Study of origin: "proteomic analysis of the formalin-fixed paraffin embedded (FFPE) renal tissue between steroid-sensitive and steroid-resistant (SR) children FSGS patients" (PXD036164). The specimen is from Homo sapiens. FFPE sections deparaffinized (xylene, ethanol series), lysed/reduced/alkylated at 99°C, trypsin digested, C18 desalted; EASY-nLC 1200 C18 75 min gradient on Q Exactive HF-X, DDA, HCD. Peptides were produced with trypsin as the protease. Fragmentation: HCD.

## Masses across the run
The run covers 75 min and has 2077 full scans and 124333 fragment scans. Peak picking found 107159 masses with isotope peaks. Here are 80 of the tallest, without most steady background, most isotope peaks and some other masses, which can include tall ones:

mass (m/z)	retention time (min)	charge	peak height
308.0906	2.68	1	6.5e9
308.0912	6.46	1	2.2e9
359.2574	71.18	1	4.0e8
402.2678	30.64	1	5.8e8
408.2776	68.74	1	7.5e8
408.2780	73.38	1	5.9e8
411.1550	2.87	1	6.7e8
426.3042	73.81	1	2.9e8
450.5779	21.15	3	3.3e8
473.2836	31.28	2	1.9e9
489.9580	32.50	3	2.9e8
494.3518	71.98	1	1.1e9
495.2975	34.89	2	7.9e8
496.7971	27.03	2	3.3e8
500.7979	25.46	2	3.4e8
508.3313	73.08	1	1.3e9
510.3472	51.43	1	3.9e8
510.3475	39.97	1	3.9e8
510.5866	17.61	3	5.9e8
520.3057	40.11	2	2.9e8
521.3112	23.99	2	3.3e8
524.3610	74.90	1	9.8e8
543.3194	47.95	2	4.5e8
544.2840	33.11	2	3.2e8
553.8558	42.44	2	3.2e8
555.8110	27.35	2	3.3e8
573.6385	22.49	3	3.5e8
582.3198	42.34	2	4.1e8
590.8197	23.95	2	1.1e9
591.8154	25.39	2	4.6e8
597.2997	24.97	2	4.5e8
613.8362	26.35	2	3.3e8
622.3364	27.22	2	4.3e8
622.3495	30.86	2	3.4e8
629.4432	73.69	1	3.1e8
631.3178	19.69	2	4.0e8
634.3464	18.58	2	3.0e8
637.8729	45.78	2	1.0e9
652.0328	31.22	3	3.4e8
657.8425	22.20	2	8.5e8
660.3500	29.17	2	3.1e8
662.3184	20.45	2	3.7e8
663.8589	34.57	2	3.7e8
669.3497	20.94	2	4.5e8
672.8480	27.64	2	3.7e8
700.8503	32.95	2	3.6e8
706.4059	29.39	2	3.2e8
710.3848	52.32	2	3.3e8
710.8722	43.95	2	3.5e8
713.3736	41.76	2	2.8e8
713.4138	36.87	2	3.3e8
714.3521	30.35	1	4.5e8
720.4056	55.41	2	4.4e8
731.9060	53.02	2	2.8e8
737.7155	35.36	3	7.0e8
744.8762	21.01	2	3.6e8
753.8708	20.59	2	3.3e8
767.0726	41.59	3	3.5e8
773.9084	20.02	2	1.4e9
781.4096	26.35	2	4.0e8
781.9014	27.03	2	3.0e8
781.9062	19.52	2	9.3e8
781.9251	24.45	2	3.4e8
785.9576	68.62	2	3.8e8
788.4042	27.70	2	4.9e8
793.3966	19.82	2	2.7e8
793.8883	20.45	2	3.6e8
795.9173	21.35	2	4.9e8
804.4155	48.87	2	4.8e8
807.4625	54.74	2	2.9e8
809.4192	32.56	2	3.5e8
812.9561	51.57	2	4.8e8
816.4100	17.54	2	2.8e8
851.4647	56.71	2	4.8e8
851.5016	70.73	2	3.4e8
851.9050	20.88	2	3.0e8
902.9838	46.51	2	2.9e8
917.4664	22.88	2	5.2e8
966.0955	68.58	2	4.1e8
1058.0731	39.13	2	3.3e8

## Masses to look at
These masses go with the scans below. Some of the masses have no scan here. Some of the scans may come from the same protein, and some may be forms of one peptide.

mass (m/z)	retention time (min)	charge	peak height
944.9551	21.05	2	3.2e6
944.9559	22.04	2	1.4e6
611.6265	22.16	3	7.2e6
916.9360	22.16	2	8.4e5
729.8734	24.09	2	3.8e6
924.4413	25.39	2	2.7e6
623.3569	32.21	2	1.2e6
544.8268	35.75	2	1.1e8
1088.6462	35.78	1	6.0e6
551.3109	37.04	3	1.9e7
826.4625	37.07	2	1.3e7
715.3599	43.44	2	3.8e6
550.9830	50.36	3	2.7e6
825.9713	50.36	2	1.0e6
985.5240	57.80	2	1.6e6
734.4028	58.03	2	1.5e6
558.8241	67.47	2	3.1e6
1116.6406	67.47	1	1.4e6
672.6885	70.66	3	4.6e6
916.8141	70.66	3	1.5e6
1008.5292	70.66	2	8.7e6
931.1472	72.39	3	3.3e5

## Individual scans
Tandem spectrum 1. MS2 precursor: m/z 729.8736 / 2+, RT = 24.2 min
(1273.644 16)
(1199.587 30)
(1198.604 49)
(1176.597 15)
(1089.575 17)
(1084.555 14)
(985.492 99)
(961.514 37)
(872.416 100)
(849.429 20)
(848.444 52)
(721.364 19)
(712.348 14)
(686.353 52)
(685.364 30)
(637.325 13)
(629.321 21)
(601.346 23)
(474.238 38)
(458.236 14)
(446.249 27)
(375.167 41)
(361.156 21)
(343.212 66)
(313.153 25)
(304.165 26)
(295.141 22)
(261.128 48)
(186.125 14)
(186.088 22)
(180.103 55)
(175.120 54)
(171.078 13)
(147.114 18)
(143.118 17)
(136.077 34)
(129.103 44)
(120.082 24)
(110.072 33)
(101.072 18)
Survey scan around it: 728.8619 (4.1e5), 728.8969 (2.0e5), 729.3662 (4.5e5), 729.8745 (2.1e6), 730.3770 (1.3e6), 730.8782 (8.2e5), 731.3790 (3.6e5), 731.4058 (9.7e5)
Candidate peptides: {"IM[Oxidation]NVIGEPID[Carbamidomethyl]ER": "50%", "IM[Oxidation]NVIGE[Carbamidomethyl]PIDER": "15%"}
Source protein: ATP synthase F(1) complex subunit beta, mitochondrial (ATP5F1B, P06576), if the peptide is right
Assigned peaks, assuming the first: 175.120 (y1), 304.165 (y2), 686.353 (y5), 872.416 (y7), 985.492 (y8), 1084.555 (y9), 1198.604 (y10), 261.128 (b2), 375.167 (b3), 474.238 (b4), 721.364 (precursor-NH3²⁺), 361.156 (internal-M[Oxidation]NV)

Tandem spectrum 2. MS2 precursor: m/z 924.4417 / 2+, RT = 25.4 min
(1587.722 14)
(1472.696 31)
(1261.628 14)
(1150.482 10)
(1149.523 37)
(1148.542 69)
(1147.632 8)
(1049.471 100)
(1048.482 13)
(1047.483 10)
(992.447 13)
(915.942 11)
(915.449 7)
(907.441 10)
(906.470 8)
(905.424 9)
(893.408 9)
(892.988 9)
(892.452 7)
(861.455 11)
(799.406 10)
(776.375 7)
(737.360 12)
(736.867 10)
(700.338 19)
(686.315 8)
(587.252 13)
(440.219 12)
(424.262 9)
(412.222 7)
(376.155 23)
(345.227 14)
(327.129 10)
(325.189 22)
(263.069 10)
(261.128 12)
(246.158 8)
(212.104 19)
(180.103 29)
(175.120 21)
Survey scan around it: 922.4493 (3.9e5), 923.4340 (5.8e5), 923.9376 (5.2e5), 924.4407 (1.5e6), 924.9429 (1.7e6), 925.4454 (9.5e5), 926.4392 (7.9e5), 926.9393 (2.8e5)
Candidate peptides: {"IM[Oxidation]DPNIVGSEH[Oxidation]YDVAR": "70%"}
Source protein: ATP synthase F(1) complex subunit beta, mitochondrial (ATP5F1B, P06576), if the peptide is right
Assigned peaks: 175.120 (y1), 246.158 (y2), 345.227 (y3), 776.375 (y6), 905.424 (y7), 992.447 (y8), 1049.471 (y9), 1148.542 (y10), 1261.628 (y11), 736.867 (y13²⁺), 261.128 (b2), 376.155 (b3), 587.252 (b5), 700.338 (b6), 799.406 (b7), 212.104 (internal-PN), 263.069 (internal-M[Oxidation]D), 325.189 (internal-PNI), 440.219 (internal-DPNI)

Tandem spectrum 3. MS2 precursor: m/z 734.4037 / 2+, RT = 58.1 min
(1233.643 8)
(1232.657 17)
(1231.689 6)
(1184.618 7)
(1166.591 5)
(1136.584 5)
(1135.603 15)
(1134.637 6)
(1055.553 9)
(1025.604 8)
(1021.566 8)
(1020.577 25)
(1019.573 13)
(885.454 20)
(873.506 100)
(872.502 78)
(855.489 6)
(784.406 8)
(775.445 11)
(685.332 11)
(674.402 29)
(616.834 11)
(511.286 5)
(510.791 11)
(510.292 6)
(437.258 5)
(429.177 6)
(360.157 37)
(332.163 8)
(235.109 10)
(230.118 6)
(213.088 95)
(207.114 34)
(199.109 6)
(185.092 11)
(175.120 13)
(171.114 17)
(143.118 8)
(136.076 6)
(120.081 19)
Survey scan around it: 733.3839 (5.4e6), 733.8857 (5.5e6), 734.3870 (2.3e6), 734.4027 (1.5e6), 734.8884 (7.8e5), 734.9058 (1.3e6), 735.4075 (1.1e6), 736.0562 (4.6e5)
Candidate peptides: {"VALT[Formyl]GLTVAEYFR": "80%", "[Formyl]-VALTGLTVAEYFR": "10%"}
Source protein: ATP synthase F(1) complex subunit beta, mitochondrial (ATP5F1B, P06576)
Assigned peaks, assuming the first: 175.120 (y1), 685.332 (y5), 784.406 (y6), 885.454 (y7), 1055.553 (y9), 1184.618 (y10), 171.114 (b2), 1166.591 (y10-H2O), 143.118 (a2), 120.081 (Imm-F), 136.076 (Imm-Y)

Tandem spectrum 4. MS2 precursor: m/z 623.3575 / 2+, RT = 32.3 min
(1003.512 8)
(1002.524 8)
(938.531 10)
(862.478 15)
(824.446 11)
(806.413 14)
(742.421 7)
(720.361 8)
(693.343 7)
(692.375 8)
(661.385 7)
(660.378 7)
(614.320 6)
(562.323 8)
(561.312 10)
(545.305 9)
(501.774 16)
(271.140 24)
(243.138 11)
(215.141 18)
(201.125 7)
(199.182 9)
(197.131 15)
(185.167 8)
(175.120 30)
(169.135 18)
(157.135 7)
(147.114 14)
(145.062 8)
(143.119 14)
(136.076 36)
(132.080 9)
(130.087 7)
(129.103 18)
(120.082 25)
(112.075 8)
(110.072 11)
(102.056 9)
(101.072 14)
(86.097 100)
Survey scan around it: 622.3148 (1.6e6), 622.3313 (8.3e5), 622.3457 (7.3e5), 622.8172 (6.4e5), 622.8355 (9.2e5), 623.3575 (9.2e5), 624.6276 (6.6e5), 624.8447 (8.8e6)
Candidate peptides: {"[Formyl]-GGKIGLFGGAGVGK": "25%", "GGK[Formyl]IGLFGGAGVGK": "15%"}
Source protein: ATP synthase F(1) complex subunit beta, mitochondrial (ATP5F1B, P06576), if the peptide is right
Assigned peaks, assuming the first: 147.114 (y1), 545.305 (y7), 692.375 (y8), 862.478 (y10), 271.140 (b3), 129.103 (y1-H2O), 130.087 (y1-NH3), 86.097 (Imm-L/I), 120.082 (Imm-F)

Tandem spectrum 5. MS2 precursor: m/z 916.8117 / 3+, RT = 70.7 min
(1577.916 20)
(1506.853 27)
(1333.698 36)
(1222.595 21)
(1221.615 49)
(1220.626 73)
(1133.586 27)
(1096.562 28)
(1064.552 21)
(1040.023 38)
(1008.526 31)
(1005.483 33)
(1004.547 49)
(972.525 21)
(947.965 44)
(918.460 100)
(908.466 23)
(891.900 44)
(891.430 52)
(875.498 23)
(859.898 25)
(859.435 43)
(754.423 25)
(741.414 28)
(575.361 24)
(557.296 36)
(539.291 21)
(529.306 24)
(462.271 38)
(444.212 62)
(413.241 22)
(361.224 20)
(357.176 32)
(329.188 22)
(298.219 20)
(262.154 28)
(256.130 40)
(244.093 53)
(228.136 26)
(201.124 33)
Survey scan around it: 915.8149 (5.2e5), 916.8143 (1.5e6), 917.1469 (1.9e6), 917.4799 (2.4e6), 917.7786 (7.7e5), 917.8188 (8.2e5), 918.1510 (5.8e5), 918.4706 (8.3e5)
Candidate peptides: {"SLQDIIAILGM[Oxidation]DELSEED[Carbamidomethyl]KLTVSR": "45%", "SLQDIIAILGM[Oxidation]DELSEEDK[Carbamidomethyl]LTVSR": "25%"}
Source protein: ATP synthase F(1) complex subunit beta, mitochondrial (ATP5F1B, P06576), if the peptide is right
Assigned peaks, assuming the first: 262.154 (y2), 361.224 (y3), 462.271 (y4), 575.361 (y5), 875.498 (y7), 1004.547 (y8), 1133.586 (y9), 1220.626 (y10), 1333.698 (y11), 891.430 (y15²⁺), 947.965 (y16²⁺), 1040.023 (y18²⁺), 1096.562 (y19²⁺), 201.124 (b2), 329.188 (b3), 444.212 (b4), 557.296 (b5), 741.414 (b7), 539.291 (b5-H2O), 529.306 (a5), 244.093 (internal-QD), 357.176 (internal-LQD), 413.241 (internal-DIIA)

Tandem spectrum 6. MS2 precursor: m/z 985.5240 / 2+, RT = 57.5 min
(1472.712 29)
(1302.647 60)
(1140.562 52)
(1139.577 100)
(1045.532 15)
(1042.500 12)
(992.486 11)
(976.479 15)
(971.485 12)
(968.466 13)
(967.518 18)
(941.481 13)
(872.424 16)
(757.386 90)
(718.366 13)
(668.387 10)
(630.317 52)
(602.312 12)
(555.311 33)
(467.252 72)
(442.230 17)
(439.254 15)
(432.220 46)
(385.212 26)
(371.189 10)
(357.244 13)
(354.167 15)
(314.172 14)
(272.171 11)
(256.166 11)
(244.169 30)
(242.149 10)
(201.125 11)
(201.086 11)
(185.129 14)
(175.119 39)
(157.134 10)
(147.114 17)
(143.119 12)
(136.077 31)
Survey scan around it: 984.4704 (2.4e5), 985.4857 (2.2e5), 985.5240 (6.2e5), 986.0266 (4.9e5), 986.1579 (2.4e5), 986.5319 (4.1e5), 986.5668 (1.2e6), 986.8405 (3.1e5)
Candidate peptides: {"AIAELGIYPAVDPLDST[Dehydrated]SR": "30%", "AIAELGIYPAVDPLDS[Dehydrated]TSR": "30%", "AIAELGIYPAVDPLDSTS[Dehydrated]R": "30%"}
Source protein: ATP synthase F(1) complex subunit beta, mitochondrial (ATP5F1B, P06576)
Assigned peaks, assuming the first: 175.119 (y1), 432.220 (y4), 757.386 (y7), 872.424 (y8), 971.485 (y9), 1042.500 (y10), 1139.577 (y11), 1302.647 (y12), 1472.712 (y14), 185.129 (b2), 256.166 (b3), 385.212 (b4), 555.311 (b6), 668.387 (b7), 941.481 (y18-NH3²⁺), 157.134 (a2), 201.086 (internal-AE), 314.172 (internal-IAE), 136.077 (Imm-Y)

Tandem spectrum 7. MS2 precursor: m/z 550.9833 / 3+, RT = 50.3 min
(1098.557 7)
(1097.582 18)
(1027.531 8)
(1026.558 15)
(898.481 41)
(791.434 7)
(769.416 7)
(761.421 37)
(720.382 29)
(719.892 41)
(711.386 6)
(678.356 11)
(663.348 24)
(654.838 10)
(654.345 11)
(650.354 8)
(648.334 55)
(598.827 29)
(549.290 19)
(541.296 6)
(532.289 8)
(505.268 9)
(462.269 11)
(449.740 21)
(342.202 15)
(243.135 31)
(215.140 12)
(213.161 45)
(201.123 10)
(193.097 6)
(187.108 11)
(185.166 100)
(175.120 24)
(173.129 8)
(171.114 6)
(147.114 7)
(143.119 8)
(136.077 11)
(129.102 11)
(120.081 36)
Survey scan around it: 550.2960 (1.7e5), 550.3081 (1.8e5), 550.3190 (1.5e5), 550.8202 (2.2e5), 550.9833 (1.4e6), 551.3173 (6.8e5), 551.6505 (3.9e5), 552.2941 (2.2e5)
Candidate peptides: {"LVLEVAQHLGESTVR": "99%"}
Source protein: ATP synthase F(1) complex subunit beta, mitochondrial (ATP5F1B, P06576)
Assigned peaks: 175.120 (y1), 462.269 (y4), 648.334 (y6), 761.421 (y7), 898.481 (y8), 449.740 (y8²⁺), 1097.582 (y10), 549.290 (y10²⁺), 598.827 (y11²⁺), 663.348 (y12²⁺), 719.892 (y13²⁺), 213.161 (b2), 654.345 (y12-H2O²⁺), 654.838 (y12-NH3²⁺), 711.386 (y13-NH3²⁺), 185.166 (a2), 143.119 (internal-VA-CO), 171.114 (internal-VA), 173.129 (internal-TV-CO), 201.123 (internal-TV), 215.140 (internal-LE-CO), 243.135 (internal-LE), 342.202 (internal-VLE)

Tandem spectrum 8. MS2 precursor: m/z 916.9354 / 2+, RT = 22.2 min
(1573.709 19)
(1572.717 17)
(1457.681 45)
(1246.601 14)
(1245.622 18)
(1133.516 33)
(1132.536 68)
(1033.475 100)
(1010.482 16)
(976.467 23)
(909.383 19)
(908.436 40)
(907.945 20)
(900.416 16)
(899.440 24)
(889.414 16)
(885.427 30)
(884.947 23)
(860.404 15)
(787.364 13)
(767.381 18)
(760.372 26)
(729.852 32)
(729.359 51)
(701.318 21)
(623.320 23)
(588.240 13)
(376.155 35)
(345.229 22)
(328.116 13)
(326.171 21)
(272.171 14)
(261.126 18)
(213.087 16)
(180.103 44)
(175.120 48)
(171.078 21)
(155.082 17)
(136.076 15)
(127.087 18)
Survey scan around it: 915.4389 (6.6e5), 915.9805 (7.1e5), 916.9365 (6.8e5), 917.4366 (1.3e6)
Candidate peptides: {"IM[Oxidation]DPN[Deamidated]IVGSEHYDVAR": "98%"}
Source protein: ATP synthase F(1) complex subunit beta, mitochondrial (ATP5F1B, P06576)
Assigned peaks: 175.120 (y1), 345.229 (y3), 623.320 (y5), 760.372 (y6), 889.414 (y7), 976.467 (y8), 1033.475 (y9), 1132.536 (y10), 1245.622 (y11), 1457.681 (y13), 729.359 (y13²⁺), 1572.717 (y14), 261.126 (b2), 376.155 (b3), 588.240 (b5), 701.318 (b6), 213.087 (internal-DP), 326.171 (internal-PN[Deamidated]I), 328.116 (internal-DPN[Deamidated]), 136.076 (Imm-Y), 1573.709 (y14 M+1)

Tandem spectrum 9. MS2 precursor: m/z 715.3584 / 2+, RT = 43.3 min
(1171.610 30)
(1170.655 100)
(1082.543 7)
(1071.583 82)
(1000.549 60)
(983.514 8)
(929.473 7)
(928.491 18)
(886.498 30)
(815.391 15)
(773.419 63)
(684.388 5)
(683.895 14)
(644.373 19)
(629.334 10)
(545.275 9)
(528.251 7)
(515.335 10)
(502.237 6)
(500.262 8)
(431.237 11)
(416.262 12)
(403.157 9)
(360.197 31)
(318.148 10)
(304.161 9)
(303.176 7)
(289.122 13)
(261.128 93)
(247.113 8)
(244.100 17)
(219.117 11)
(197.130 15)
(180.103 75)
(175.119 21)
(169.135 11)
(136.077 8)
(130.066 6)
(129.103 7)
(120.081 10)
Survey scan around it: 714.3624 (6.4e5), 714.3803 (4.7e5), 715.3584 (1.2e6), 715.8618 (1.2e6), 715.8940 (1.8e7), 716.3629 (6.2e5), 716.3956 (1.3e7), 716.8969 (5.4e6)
Candidate peptides: {"[Formyl]-IM[Oxidation]NVIGEPIDER": "40%"}
Source protein: ATP synthase F(1) complex subunit beta, mitochondrial (ATP5F1B, P06576), if the peptide is right
Assigned peaks: 175.119 (y1), 304.161 (y2), 629.334 (y5), 815.391 (y7), 928.491 (y8), 289.122 (b2), 403.157 (b3), 502.237 (b4), 261.128 (a2)

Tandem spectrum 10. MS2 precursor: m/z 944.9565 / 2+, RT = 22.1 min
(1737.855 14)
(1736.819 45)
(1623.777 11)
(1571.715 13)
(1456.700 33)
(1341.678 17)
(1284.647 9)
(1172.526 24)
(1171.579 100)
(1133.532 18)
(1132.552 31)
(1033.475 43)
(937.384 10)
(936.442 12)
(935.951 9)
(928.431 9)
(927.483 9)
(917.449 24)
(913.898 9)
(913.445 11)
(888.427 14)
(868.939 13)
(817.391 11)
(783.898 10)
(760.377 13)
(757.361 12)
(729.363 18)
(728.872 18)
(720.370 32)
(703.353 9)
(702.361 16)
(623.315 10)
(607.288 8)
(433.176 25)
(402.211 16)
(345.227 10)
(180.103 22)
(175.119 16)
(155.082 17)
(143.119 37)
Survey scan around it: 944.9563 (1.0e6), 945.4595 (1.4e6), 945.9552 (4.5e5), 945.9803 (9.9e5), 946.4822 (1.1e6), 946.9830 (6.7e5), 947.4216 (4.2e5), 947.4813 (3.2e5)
Against scan 8, the neutral mass is about 56.04 Da heavier. Recurring here: scan 8's y1, y3, y5, y6, y9 and y10. Moved by the same mass: that scan's b6 to 757.361.
Candidate peptides: {"[Carbamidomethyl]-IM[Oxidation]DPNIVGSEHYDVAR": "70%"}
Source protein: ATP synthase F(1) complex subunit beta, mitochondrial (ATP5F1B, P06576), if the peptide is right
Assigned peaks: 175.119 (y1), 345.227 (y3), 623.315 (y5), 760.377 (y6), 1033.475 (y9), 1132.552 (y10), 1456.700 (y13), 728.872 (y13²⁺), 433.176 (b3), 757.361 (b6), 913.445 (b8), 1341.678 (y12-H2O), 143.119 (a1), 729.363 (a6), 935.951 (precursor-H2O²⁺), 936.442 (precursor-NH3²⁺)

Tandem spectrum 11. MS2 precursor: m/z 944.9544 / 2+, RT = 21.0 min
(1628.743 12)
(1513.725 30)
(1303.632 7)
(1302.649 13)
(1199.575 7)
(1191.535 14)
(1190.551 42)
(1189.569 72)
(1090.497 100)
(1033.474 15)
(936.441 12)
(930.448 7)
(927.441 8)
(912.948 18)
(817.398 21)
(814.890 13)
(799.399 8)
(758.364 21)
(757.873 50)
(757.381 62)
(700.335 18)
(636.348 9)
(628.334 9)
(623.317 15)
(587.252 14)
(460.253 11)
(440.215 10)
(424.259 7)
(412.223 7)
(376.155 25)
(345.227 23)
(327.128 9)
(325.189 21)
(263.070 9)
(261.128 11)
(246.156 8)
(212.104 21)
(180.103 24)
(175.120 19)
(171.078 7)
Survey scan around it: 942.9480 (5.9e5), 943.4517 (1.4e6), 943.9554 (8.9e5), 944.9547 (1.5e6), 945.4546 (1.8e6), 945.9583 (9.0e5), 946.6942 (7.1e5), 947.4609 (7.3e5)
Relative to scan 8, this peptide measures about 56.04 Da heavier. Shared peaks include that scan's b2, b3, y1, y3 and y5. Moved by the same mass, divided by the ion's charge: that scan's y13²⁺ to 757.381.
Candidate peptides: {"IM[Oxidation]DPNIVGSEH[Carbamidomethyl]YDVAR": "75%"}
Source protein: ATP synthase F(1) complex subunit beta, mitochondrial (ATP5F1B, P06576), if the peptide is right
Assigned peaks: 175.120 (y1), 246.156 (y2), 345.227 (y3), 460.253 (y4), 623.317 (y5), 817.398 (y6), 1033.474 (y8), 1090.497 (y9), 1189.569 (y10), 1302.649 (y11), 757.381 (y13²⁺), 814.890 (y14²⁺), 261.128 (b2), 376.155 (b3), 587.252 (b5), 700.335 (b6), 799.399 (b7), 912.948 (precursor-CH4SO²⁺), 936.441 (precursor-NH3²⁺), 212.104 (internal-PN), 263.070 (internal-M[Oxidation]D), 325.189 (internal-PNI), 424.259 (internal-PNIV), 440.215 (internal-DPNI)

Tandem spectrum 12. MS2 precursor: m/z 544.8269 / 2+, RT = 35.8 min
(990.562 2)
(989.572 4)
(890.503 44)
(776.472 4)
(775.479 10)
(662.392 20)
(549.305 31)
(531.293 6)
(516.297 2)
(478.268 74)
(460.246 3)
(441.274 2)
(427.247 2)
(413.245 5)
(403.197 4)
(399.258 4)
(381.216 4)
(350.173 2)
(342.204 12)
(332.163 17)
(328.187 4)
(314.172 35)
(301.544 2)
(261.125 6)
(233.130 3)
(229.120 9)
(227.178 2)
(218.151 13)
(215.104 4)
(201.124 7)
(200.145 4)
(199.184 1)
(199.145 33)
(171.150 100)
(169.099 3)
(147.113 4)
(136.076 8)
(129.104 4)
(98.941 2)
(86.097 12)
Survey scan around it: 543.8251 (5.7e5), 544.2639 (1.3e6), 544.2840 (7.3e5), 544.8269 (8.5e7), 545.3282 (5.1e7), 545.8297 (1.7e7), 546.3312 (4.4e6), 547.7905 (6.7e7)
Candidate peptides: {"VVDLLAPYAK": "99%"}
Source protein: ATP synthase F(1) complex subunit beta, mitochondrial (ATP5F1B, P06576)
Assigned peaks: 147.113 (y1), 218.151 (y2), 381.216 (y3), 478.268 (y4), 549.305 (y5), 662.392 (y6), 775.479 (y7), 890.503 (y8), 989.572 (y9), 199.145 (b2), 314.172 (b3), 129.104 (y1-H2O), 201.124 (y2-NH3), 171.150 (a2), 169.099 (internal-AP), 215.104 (internal-VD), 227.178 (internal-LL), 229.120 (internal-DL), 233.130 (internal-PY-CO), 261.125 (internal-PY), 328.187 (internal-VDL), 332.163 (internal-APY), 342.204 (internal-DLL), 403.197 (internal-APYA), 441.274 (internal-VDLL), 86.097 (Imm-L/I), 136.076 (Imm-Y)

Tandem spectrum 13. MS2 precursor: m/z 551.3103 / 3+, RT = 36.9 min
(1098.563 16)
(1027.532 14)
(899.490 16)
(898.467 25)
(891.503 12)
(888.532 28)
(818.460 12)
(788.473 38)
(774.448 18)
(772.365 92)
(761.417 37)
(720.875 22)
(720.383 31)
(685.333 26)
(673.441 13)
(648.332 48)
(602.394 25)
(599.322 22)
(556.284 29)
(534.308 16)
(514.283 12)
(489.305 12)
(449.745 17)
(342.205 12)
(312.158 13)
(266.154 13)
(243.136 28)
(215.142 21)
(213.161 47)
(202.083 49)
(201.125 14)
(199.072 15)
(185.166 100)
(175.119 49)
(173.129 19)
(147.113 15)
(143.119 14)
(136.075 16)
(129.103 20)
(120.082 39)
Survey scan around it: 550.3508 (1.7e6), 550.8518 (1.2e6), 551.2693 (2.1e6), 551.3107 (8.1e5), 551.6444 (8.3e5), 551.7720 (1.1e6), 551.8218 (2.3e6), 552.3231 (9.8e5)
Relative to scan 7, the neutral mass is about 0.98 Da heavier. The peaks in common include that scan's b2, y1, y6, y7, y8 and y8²⁺. Moved by the same mass, divided by the ion's charge: that scan's y10 to 1098.563, y11²⁺ to 599.322, y13²⁺ to 720.383.
Candidate peptides: {"LVLEVAQ[Deamidated]HLGESTVR": "98%"}
Source protein: ATP synthase F(1) complex subunit beta, mitochondrial (ATP5F1B, P06576)
Assigned peaks: 175.119 (y1), 648.332 (y6), 761.417 (y7), 898.467 (y8), 449.745 (y8²⁺), 1027.532 (y9), 1098.563 (y10), 599.322 (y11²⁺), 720.383 (y13²⁺), 213.161 (b2), 891.503 (b8), 185.166 (a2), 342.205 (internal-VLE)

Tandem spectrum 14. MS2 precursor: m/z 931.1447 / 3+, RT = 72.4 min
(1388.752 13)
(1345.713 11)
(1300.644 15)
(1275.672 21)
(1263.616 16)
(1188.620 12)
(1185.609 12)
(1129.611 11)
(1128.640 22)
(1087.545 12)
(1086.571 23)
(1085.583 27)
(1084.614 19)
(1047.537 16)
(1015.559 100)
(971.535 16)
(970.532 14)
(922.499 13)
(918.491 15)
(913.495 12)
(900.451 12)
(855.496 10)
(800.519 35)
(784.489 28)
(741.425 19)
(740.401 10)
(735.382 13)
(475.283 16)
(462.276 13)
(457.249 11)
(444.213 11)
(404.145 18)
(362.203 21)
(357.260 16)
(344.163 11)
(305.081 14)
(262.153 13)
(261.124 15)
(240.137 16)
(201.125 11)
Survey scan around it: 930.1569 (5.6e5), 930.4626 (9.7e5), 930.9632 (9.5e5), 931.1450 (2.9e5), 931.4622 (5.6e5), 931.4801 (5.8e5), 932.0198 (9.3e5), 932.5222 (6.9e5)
Candidate peptides: {"SLQDIIAILGM[Oxidation]DELSEEDK[Succinyl]LTVSR": "40%"}
Source protein: ATP synthase F(1) complex subunit beta, mitochondrial (ATP5F1B, P06576), if the peptide is right
Assigned peaks: 262.153 (y2), 462.276 (y4), 918.491 (y7), 1047.537 (y8), 1263.616 (y10), 201.125 (b2), 444.213 (b4), 741.425 (b7), 1300.644 (b23-NH3²⁺)

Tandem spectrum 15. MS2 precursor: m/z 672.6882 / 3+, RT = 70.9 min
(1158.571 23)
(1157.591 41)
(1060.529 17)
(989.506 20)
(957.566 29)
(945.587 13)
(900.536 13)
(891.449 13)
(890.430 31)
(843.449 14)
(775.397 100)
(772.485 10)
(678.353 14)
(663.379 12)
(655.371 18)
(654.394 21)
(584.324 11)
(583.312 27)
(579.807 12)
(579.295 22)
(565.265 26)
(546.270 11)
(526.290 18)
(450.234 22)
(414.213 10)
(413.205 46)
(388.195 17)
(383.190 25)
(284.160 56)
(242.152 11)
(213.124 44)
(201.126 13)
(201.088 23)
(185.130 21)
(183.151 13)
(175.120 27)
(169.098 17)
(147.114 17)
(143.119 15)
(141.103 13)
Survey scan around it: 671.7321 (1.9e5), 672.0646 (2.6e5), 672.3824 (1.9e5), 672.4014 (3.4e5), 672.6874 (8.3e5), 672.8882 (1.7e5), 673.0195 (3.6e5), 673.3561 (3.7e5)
Candidate peptides: {"[Formyl]-AIAELGIYPAVDPLDSTSR": "90%"}
Source protein: ATP synthase F(1) complex subunit beta, mitochondrial (ATP5F1B, P06576)
Assigned peaks: 175.120 (y1), 450.234 (y4), 565.265 (y5), 678.353 (y6), 775.397 (y7), 388.195 (y7²⁺), 890.430 (y8), 989.506 (y9), 1060.529 (y10), 1157.591 (y11), 579.295 (y11²⁺), 213.124 (b2), 284.160 (b3), 413.205 (b4), 526.290 (b5), 583.312 (b6), 185.130 (a2), 141.103 (internal-PA-CO), 169.098 (internal-PA), 201.088 (internal-AE)

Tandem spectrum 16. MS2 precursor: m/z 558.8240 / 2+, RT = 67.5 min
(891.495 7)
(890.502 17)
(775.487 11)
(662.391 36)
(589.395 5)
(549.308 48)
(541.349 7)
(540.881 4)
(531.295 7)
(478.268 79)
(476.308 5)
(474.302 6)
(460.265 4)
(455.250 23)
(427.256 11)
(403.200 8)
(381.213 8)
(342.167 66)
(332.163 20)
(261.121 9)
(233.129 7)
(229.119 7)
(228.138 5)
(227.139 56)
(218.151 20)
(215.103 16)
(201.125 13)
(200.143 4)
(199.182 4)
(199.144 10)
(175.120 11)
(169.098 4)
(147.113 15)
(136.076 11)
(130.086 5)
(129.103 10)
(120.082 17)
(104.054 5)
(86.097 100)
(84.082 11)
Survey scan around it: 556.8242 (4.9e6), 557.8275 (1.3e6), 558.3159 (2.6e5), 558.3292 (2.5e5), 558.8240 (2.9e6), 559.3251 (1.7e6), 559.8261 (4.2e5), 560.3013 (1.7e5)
Relative to scan 12, this peptide measures about 27.99 Da heavier. Recurring here: scan 12's y1, y2, y3, y4, y5, y6 and y8. Shifted by that mass: that scan's b2 to 227.139, b3 to 342.167.
Candidate peptides: {"[Formyl]-VVDLLAPYAK": "90%"}
Source protein: ATP synthase F(1) complex subunit beta, mitochondrial (ATP5F1B, P06576)
Assigned peaks: 147.113 (y1), 218.151 (y2), 381.213 (y3), 478.268 (y4), 549.308 (y5), 662.391 (y6), 890.502 (y8), 227.139 (b2), 342.167 (b3), 455.250 (b4), 129.103 (y1-H2O), 130.086 (y1-NH3), 201.125 (y2-NH3), 199.144 (a2), 427.256 (a4), 169.098 (internal-AP), 215.103 (internal-VD), 229.119 (internal-DL), 332.163 (internal-APY), 403.200 (internal-APYA), 84.082 (Imm-K-NH3), 86.097 (Imm-L/I), 136.076 (Imm-Y)

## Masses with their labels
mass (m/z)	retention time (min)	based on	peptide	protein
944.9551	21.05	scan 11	IM[Oxidation]DPNIVGSEH[Carbamidomethyl]YDVAR (uncertain)	ATP5F1B, if the peptide is right
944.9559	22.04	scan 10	[Carbamidomethyl]-IM[Oxidation]DPNIVGSEHYDVAR (uncertain)	ATP5F1B, if the peptide is right
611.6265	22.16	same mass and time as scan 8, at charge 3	IM[Oxidation]DPN[Deamidated]IVGSEHYDVAR	ATP5F1B
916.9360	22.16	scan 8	IM[Oxidation]DPN[Deamidated]IVGSEHYDVAR	ATP5F1B
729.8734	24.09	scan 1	IM[Oxidation]NVIGEPID[Carbamidomethyl]ER (uncertain)	ATP5F1B, if the peptide is right
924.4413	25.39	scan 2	IM[Oxidation]DPNIVGSEH[Oxidation]YDVAR (uncertain)	ATP5F1B, if the peptide is right
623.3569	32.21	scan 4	[Formyl]-GGKIGLFGGAGVGK (only a guess)	ATP5F1B, if the peptide is right
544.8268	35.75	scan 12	VVDLLAPYAK	ATP5F1B
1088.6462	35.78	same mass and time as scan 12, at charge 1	VVDLLAPYAK	ATP5F1B
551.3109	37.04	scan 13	LVLEVAQ[Deamidated]HLGESTVR	ATP5F1B
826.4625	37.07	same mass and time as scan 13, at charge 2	LVLEVAQ[Deamidated]HLGESTVR	ATP5F1B
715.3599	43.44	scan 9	[Formyl]-IM[Oxidation]NVIGEPIDER (only a guess)	ATP5F1B, if the peptide is right
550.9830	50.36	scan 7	LVLEVAQHLGESTVR	ATP5F1B
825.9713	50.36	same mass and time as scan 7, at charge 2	LVLEVAQHLGESTVR	ATP5F1B
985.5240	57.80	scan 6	AIAELGIYPAVDPLDST[Dehydrated]SR (site uncertain)	ATP5F1B
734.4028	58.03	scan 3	VALT[Formyl]GLTVAEYFR (site uncertain)	ATP5F1B
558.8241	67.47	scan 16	[Formyl]-VVDLLAPYAK	ATP5F1B
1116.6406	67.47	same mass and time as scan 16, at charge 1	[Formyl]-VVDLLAPYAK	ATP5F1B
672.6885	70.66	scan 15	[Formyl]-AIAELGIYPAVDPLDSTSR	ATP5F1B
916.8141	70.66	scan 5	SLQDIIAILGM[Oxidation]DELSEED[Carbamidomethyl]KLTVSR (only a guess)	ATP5F1B, if the peptide is right
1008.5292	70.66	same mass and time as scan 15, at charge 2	[Formyl]-AIAELGIYPAVDPLDSTSR	ATP5F1B
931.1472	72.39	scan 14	SLQDIIAILGM[Oxidation]DELSEEDK[Succinyl]LTVSR (only a guess)	ATP5F1B, if the peptide is right

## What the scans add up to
- Scans 3, 6, 7, 8, 12, 13, 15 and 16: 5 peptides of ATP synthase F(1) complex subunit beta, mitochondrial (ATP5F1B, P06576). These scans cover residues 95-109, 189-198, 282-294 and 388-422 of its 529 residues. Scans 1, 2, 4, 5, 9, 10, 11 and 14 may belong here too.